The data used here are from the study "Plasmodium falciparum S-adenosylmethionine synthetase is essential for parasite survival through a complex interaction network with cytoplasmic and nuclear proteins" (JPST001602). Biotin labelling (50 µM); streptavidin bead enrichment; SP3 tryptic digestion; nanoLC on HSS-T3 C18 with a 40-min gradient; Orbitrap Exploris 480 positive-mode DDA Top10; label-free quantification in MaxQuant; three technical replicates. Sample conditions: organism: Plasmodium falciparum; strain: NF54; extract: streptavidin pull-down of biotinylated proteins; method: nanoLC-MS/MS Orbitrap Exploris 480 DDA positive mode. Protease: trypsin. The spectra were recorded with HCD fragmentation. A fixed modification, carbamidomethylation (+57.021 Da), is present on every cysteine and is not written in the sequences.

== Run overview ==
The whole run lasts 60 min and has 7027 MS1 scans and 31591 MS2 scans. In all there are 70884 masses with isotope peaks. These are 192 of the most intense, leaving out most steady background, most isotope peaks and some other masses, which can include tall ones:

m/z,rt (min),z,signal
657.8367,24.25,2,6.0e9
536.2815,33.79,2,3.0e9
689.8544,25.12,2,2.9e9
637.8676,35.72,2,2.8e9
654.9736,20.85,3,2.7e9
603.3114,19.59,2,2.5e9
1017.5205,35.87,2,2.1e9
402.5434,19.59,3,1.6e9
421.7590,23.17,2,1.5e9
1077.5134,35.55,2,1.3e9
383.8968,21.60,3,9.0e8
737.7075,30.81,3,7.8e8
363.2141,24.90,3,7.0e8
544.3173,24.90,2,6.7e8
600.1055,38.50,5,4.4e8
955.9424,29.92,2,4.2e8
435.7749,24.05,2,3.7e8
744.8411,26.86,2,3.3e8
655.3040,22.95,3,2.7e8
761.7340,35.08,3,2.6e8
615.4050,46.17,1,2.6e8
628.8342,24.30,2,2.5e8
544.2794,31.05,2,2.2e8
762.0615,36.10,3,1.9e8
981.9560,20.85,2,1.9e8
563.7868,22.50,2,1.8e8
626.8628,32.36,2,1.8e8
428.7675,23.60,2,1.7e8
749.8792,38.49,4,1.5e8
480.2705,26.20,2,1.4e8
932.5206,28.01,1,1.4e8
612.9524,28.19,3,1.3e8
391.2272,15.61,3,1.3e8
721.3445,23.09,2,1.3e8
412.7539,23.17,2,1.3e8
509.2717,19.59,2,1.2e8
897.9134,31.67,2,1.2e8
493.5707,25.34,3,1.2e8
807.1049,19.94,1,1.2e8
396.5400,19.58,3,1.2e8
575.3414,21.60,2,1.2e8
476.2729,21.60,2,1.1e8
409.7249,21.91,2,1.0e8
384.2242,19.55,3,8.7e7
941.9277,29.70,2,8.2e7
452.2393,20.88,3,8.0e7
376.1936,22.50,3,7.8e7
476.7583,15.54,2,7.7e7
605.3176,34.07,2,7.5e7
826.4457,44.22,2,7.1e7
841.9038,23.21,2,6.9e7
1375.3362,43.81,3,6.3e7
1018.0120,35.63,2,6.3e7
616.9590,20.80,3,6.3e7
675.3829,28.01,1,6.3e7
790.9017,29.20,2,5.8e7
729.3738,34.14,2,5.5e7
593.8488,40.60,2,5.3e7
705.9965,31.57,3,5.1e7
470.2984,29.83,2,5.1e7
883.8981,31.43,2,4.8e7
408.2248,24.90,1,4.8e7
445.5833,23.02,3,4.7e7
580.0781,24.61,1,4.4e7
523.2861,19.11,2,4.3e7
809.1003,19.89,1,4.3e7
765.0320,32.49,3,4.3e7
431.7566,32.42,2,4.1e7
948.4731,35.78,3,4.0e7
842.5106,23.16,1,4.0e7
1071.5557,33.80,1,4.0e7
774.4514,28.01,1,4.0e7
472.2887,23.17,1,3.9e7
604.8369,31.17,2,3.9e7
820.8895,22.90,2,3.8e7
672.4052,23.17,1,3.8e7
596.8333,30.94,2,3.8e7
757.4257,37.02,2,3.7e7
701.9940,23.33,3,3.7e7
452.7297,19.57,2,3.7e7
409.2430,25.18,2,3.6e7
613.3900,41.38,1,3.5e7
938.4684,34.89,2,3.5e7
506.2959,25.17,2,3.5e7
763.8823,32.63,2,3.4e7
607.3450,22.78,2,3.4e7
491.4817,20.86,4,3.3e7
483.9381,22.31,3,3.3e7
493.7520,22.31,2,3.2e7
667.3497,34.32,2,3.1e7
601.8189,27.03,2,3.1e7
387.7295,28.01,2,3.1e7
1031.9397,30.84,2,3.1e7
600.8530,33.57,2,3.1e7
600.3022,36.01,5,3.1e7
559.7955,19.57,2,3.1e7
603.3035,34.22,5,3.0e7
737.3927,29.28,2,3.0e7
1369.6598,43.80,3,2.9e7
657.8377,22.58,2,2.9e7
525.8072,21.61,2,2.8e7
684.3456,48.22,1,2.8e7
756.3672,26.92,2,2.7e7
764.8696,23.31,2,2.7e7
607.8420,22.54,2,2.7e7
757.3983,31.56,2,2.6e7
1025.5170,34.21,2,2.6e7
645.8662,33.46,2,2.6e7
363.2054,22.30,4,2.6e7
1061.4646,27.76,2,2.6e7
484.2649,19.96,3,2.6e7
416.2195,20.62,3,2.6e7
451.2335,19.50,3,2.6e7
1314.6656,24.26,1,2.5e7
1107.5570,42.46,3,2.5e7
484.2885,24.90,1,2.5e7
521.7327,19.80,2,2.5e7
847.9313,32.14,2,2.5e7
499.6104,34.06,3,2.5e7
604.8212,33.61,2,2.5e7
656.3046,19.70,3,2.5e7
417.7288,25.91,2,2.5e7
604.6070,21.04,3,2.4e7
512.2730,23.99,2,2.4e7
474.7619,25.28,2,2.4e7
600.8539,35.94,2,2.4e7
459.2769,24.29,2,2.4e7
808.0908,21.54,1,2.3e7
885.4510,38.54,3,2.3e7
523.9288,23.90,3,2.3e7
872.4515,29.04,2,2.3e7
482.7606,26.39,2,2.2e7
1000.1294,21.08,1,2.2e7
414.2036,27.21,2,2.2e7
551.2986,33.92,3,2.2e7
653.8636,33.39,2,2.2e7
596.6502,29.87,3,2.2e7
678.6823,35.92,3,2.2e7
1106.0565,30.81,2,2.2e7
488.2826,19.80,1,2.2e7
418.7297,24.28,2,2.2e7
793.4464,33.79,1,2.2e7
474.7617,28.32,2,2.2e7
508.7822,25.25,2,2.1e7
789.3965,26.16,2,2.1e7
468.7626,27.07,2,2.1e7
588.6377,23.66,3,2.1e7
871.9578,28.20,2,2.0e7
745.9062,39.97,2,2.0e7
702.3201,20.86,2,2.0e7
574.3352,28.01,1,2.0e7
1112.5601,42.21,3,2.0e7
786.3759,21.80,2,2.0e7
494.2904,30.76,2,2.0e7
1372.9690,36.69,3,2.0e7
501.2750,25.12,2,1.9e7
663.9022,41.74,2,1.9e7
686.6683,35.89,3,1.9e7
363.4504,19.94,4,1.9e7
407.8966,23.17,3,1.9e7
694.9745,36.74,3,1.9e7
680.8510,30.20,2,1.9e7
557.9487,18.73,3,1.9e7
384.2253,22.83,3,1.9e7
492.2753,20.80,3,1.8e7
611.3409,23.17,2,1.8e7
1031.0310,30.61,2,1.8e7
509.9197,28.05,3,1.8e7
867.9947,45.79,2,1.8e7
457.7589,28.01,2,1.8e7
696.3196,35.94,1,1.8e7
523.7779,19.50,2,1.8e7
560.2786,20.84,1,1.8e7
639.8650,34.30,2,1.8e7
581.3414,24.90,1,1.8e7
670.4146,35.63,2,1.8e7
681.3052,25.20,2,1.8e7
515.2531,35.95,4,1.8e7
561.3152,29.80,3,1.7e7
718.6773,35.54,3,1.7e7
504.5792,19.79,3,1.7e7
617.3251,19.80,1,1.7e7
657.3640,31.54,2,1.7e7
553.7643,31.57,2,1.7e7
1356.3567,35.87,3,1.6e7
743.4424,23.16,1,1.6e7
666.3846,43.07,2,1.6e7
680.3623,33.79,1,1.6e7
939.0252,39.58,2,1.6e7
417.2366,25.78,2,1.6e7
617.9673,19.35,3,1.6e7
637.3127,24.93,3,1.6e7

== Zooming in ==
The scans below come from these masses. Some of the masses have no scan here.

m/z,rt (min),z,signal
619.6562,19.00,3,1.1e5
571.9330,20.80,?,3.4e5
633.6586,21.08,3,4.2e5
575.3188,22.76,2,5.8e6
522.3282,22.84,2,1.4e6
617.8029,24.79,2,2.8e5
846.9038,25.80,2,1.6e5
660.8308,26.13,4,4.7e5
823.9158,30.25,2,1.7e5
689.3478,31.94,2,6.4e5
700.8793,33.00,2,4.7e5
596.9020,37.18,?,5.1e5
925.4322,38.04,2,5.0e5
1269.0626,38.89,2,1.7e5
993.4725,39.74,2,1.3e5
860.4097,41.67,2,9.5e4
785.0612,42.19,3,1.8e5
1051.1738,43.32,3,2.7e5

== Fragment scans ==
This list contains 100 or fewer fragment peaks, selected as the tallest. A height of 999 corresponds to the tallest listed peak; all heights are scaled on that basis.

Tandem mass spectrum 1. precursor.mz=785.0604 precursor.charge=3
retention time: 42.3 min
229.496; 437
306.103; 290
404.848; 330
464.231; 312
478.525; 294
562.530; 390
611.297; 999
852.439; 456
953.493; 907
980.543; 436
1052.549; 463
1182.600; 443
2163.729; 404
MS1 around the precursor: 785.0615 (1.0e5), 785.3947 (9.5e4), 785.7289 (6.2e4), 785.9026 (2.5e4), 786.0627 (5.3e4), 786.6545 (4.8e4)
Ion assignments:
  464.23 y4
  611.30 y5
  852.44 y7
  953.49 y8
  1052.55 y9
Likeliest peptide: FNNAADKNPSEIVTQIFSMAR (0.90)

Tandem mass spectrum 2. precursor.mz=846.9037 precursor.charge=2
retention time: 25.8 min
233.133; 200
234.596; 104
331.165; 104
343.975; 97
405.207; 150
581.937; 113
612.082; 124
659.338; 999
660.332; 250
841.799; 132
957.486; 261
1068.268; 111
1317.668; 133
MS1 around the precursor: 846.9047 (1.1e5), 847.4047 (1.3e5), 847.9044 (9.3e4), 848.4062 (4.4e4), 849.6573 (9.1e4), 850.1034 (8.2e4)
Ion assignments:
  659.34 y6
  957.49 y9
  1317.67 y12
  233.13 a2
Likeliest peptide: M(+15.99)LDSCIANIPTGQEK (0.60) / anything else (0.40)

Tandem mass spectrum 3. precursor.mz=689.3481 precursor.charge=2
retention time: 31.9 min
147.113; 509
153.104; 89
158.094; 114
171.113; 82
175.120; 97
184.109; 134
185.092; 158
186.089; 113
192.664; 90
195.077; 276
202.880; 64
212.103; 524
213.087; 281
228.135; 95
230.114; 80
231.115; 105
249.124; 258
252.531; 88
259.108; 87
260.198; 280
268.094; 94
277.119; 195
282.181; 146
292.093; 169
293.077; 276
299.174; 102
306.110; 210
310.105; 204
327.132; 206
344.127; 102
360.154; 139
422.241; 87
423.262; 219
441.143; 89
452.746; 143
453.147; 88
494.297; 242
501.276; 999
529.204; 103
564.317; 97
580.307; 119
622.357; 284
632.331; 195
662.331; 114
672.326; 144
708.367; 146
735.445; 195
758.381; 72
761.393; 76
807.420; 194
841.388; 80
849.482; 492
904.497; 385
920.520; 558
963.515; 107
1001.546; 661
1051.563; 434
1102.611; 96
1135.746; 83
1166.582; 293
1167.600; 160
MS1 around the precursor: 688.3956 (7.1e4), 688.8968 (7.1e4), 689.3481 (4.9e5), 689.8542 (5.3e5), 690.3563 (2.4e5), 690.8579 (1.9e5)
Ion assignments:
  147.11 y1
  260.20 y2
  423.26 y3
  494.30 y4
  622.36 y5
  735.45 y6
  849.48 y7
  920.52 y8
  1051.56 y9
  1166.58 y10
  632.33 y11++
  212.10 b2
  327.13 b3
  529.20 b5
  195.08 b2-NH3
  310.11 b3-NH3
  441.14 b4-NH3
  184.11 a2
  158.09 int AN-CO
  185.09 int PD-CO
  186.09 int AN
  213.09 int PD
  228.14 int NI
  299.17 int ANI
  344.13 int PDM
Likeliest peptide: NPDMANIQAYLK (0.99)

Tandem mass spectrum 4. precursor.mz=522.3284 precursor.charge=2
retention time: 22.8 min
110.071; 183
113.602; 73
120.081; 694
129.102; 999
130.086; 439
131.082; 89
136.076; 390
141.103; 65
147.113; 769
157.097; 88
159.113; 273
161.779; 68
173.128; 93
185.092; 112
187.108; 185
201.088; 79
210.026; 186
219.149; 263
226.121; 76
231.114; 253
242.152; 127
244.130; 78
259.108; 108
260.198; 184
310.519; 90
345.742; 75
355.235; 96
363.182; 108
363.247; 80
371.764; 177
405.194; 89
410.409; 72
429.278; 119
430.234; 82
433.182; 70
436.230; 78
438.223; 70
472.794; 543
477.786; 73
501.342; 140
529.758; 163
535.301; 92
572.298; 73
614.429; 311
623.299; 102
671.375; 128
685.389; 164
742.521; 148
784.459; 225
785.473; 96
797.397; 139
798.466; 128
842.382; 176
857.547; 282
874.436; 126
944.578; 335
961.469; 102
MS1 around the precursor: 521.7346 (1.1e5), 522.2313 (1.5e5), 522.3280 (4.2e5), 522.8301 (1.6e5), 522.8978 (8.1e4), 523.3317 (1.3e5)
Ion assignments:
  147.11 y1
  260.20 y2
  501.34 y4
  614.43 y5
  742.52 y6
  371.76 y6++
  857.55 y7
  429.28 y7++
  944.58 y8
  472.79 y8++
  187.11 b2
  430.23 b4
  671.38 b6
  784.46 b7
  129.10 y1-H2O
  130.09 y1-NH3
  363.25 y6-NH3++
  159.11 a2
  242.15 int IQ
  244.13 int DK
  355.24 int IQL
Likeliest peptide: VSDKIQLIK (0.99)

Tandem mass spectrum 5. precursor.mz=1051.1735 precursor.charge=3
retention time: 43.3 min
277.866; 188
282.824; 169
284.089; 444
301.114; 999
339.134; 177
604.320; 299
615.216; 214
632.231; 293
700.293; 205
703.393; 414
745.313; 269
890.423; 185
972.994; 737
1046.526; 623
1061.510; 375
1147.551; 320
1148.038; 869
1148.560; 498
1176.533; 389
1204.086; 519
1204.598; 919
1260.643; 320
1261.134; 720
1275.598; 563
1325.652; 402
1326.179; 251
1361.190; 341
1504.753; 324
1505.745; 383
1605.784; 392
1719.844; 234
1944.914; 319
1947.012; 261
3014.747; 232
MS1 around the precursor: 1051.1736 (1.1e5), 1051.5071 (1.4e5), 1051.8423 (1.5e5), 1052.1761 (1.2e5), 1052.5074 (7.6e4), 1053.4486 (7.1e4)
Ion assignments:
  604.32 y5
  703.39 y6
  1061.51 y9
  1176.53 y10
  1275.60 y11
  1504.75 y13
  1605.78 y14
  972.99 y17++
  1046.53 y18++
  1147.55 y20++
  1204.09 y21++
  1260.64 y22++
  301.11 b3
  632.23 b6
  745.31 b7
  284.09 b3-NH3
  615.22 b6-NH3
  1204.60 y21++ M+1
  1261.13 y22++ M+1
  1505.75 y13 M+1
Likeliest peptide: GNEMAEILSDFPELTTKVDNEDVGIMQR (0.90)

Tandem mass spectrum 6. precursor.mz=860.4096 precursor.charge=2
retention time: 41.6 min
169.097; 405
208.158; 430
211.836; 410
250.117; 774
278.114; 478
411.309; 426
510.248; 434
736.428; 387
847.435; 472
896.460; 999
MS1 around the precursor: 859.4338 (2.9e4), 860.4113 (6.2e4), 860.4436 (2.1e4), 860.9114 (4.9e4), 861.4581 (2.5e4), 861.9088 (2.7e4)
Ion assignments:
  510.25 y4
  736.43 y6
  896.46 y7
  278.11 b2
  250.12 a2
Likeliest peptide: NYNDAFVCLLEFSK (0.90)

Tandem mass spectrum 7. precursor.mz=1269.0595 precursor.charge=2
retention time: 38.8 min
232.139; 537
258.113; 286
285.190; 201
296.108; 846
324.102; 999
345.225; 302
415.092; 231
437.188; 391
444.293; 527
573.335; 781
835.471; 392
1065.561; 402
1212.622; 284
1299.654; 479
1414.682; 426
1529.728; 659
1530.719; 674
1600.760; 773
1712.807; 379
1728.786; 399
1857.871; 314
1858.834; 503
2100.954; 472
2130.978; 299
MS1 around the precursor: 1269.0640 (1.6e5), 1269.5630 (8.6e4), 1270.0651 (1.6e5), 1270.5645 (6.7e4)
Ion assignments:
  232.14 y2
  345.23 y3
  444.29 y4
  573.34 y5
  835.47 y7
  1065.56 y9
  1212.62 y10
  1299.65 y11
  1414.68 y12
  1529.73 y13
  1600.76 y14
  1728.79 y15
  1857.87 y16
  2100.95 y18
  324.10 b2
  437.19 b3
  296.11 a2
  1530.72 y13 M+1
Likeliest peptide: CYLNEEQADDSFETYVEVLGR (0.99)

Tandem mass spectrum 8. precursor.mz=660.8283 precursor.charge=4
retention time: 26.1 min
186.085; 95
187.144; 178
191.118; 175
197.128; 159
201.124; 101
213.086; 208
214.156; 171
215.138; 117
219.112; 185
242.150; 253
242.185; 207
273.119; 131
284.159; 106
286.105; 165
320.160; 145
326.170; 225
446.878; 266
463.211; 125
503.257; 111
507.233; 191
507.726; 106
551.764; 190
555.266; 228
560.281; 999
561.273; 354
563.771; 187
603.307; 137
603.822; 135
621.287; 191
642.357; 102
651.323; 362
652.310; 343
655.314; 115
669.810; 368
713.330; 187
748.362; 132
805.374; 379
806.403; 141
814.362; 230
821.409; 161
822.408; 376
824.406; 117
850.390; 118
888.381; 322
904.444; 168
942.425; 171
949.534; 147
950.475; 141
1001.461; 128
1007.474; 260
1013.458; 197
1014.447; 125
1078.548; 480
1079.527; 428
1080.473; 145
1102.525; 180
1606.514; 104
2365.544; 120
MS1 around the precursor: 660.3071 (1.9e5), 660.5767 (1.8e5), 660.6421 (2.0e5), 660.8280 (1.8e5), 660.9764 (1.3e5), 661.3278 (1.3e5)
Ion assignments:
  555.27 y4
  814.36 y6
  942.43 y7
  1013.46 y8
  507.23 y8++
  563.77 y9++
  621.29 y10++
  669.81 y11++
  446.88 y11+++
  713.33 y12++
  651.32 b12++
  822.41 b22+++
  748.36 b14-H2O++
  904.44 b17-H2O++
  1102.53 b20-H2O++
  326.17 int PDI
Likeliest peptide: TAEIKVSIDEQSPDIAQCVHENR at M+1 (0.90)

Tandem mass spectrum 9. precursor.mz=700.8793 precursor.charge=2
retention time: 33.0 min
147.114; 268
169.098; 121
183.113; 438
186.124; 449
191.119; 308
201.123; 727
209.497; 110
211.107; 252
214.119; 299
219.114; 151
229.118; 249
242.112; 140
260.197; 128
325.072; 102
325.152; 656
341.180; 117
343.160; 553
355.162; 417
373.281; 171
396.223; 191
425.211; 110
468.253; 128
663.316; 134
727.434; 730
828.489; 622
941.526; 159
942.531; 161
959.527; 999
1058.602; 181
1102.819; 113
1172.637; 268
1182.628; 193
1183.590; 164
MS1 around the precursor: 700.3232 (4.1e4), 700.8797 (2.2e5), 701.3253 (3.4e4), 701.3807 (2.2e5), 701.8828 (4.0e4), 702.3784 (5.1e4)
Ion assignments:
  147.11 y1
  260.20 y2
  373.28 y3
  727.43 y6
  828.49 y7
  959.53 y8
  1058.60 y9
  1172.64 y10
  229.12 b2
  343.16 b3
  941.53 y8-H2O
  211.11 b2-H2O
  325.15 b3-H2O
  425.21 b4-NH3
  201.12 a2
  186.12 int VN-CO
  214.12 int VN
  355.16 int PEQ
  942.53 y8-H2O M+1
Likeliest peptide: EVNVMTPEQILK (0.99)

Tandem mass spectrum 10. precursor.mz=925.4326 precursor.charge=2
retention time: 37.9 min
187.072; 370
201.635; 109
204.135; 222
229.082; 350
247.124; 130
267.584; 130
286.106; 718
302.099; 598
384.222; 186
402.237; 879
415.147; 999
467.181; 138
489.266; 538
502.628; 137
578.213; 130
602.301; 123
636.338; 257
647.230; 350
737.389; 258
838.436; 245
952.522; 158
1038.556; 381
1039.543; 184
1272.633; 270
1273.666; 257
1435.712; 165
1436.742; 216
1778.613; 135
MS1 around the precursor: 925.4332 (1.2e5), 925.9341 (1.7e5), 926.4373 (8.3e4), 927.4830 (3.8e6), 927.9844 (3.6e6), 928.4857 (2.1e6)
Ion assignments:
  204.14 y2
  402.24 y4
  489.27 y5
  636.34 y6
  737.39 y7
  838.44 y8
  1038.56 y10
  1272.63 y12
  1435.71 y13
  229.08 b2
  286.11 b3
  415.15 b4
  578.21 b5
  384.22 y4-H2O
  647.23 b6-H2O
  187.07 int GE
  302.10 int DGE
Likeliest peptide: (+42.01)-ADGEYSFSLTTFSPTGK (0.99)

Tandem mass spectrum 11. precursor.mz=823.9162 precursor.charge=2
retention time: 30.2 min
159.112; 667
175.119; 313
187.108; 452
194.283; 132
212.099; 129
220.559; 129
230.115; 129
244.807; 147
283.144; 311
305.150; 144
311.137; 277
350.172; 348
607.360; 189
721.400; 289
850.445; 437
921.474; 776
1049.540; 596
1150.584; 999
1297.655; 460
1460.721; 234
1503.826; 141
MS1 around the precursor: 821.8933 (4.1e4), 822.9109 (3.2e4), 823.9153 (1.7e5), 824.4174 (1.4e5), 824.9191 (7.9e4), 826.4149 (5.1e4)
Ion assignments:
  175.12 y1
  607.36 y5
  721.40 y6
  850.45 y7
  921.47 y8
  1049.54 y9
  1150.58 y10
  1297.66 y11
  1460.72 y12
  187.11 b2
  350.17 b3
  159.11 a2
  230.12 int TQ
  283.14 int YF-CO
  311.14 int YF
Likeliest peptide: SVYFTQAENGLYVR (0.99)

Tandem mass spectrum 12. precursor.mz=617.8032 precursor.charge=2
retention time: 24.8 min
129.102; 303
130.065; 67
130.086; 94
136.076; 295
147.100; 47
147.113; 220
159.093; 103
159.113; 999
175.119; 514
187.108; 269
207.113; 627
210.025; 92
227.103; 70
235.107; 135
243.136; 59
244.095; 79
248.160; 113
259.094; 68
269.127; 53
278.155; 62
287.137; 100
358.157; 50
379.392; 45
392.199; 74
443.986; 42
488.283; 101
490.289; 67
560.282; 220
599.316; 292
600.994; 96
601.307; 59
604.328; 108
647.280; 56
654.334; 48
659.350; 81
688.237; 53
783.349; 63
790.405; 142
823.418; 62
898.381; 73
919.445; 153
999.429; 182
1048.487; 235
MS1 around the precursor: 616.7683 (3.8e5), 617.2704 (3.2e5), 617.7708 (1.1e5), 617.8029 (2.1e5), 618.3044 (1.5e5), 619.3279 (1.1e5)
Ion assignments:
  147.11 y1
  248.16 y2
  490.29 y4
  604.33 y5
  790.41 y6
  919.45 y7
  1048.49 y8
  187.11 b2
  129.10 y1-H2O
  130.09 y1-NH3
  159.11 a2
  358.16 int VEE
  159.09 imm W
Likeliest peptide: SVEEWNEITK (0.99)

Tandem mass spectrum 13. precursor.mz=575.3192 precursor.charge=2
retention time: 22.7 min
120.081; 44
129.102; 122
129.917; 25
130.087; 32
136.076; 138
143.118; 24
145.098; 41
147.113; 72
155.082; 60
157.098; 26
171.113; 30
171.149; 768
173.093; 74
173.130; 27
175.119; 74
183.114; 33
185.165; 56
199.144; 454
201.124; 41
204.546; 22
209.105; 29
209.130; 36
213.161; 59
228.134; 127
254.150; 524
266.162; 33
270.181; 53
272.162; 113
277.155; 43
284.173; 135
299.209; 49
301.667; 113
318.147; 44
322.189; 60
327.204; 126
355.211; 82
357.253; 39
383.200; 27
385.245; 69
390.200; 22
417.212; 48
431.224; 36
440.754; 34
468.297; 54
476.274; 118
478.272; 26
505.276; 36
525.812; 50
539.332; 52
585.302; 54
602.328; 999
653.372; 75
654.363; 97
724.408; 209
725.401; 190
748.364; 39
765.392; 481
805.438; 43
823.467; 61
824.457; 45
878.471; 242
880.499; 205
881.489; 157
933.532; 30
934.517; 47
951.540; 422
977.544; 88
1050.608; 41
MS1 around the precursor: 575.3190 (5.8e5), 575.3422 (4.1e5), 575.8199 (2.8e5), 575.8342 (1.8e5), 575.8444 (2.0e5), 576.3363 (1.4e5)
Ion assignments:
  175.12 y1
  505.28 y5
  602.33 y6
  301.67 y6++
  765.39 y7
  383.20 y7++
  878.47 y8
  977.54 y9
  173.09 b2
  272.16 b3
  385.25 b4
  417.21 y4-NH3
  585.30 y6-NH3
  748.36 y7-NH3
  431.22 y8-NH3++
  155.08 b2-H2O
  254.15 b3-H2O
  145.10 a2
  357.25 a4
  173.13 int TV-CO
  183.11 int TV-H2O
  185.17 int VL-CO
  201.12 int TV
  213.16 int VL
  277.16 int LY
  136.08 imm Y
Likeliest peptide: ATVLYPATTGR (0.99)
Probably mixed in: VVAGVANALAHK, charge 2, m/z 575.34; its peaks: y1 147.11, b2 199.14, b3 270.18, y2 284.17, b4 327.20, y3 355.21, y4 468.30, y5 539.33, y6 653.37, y7 724.41, y9 880.50, y10 951.54, y11 1050.61

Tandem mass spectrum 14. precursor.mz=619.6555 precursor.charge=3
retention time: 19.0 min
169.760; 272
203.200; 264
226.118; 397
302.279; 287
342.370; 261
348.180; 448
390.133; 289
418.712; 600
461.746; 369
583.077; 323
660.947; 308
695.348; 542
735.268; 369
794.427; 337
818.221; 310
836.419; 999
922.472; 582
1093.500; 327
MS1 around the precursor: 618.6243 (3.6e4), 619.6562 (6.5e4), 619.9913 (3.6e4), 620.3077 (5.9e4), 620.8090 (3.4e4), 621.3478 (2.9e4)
Ion assignments:
  836.42 y7
  418.71 y7++
  695.35 b6
  348.18 b6++
  794.43 b7
  922.47 b8
  461.75 b8++
  226.12 int PQ
Likeliest peptide: SRPEPQVQVPEGDYKK (0.90)

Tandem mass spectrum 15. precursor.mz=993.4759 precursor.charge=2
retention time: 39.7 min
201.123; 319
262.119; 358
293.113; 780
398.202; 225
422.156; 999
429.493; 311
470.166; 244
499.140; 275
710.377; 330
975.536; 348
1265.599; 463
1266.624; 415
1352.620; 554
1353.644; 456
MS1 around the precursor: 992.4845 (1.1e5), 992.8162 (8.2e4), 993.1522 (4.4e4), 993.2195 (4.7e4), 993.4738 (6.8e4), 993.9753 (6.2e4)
Ion assignments:
  1352.62 y11
  293.11 b2
  422.16 b3
  1265.60 b11
  201.12 int IS
  398.20 int SPNV
Likeliest peptide: YEEVISPNVFSCDLWK (0.90)

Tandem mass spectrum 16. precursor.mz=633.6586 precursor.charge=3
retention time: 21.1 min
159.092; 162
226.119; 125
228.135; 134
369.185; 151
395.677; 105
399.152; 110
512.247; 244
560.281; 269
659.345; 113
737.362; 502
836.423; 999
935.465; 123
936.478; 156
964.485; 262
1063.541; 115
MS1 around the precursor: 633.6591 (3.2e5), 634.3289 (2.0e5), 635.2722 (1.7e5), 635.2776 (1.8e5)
Compared with scan 14, the neutral mass is about 42.01 Da heavier. Shifted by that mass, divided by the ion's charge: scan 14's b6 to 737.36, b6++ to 369.19, b7 to 836.42, b8 to 964.49.
Ion assignments:
  935.47 y8
  512.25 b4
  737.36 b6
  369.19 b6++
  836.42 b7
  964.49 b8
  1063.54 b9
  226.12 int PQ
  228.14 int QV
  399.15 int PEGD
Likeliest peptide: (+42.01)-SRPEPQVQVPEGDYKK (0.90)

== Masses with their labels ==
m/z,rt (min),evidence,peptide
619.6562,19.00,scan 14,SRPEPQVQVPEGDYKK
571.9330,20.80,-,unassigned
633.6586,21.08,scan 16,(+42.01)-SRPEPQVQVPEGDYKK
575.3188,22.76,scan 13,ATVLYPATTGR
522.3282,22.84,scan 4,VSDKIQLIK
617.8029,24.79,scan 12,SVEEWNEITK
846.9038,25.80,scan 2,M(+15.99)LDSCIANIPTGQEK (uncertain)
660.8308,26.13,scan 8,TAEIKVSIDEQSPDIAQCVHENR at M+1
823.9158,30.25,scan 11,SVYFTQAENGLYVR
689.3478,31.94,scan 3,NPDMANIQAYLK
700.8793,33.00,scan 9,EVNVMTPEQILK
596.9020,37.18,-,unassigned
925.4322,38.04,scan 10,(+42.01)-ADGEYSFSLTTFSPTGK
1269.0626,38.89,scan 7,CYLNEEQADDSFETYVEVLGR
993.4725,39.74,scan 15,YEEVISPNVFSCDLWK
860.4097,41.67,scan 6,NYNDAFVCLLEFSK
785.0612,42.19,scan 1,FNNAADKNPSEIVTQIFSMAR
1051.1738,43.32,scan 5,GNEMAEILSDFPELTTKVDNEDVGIMQR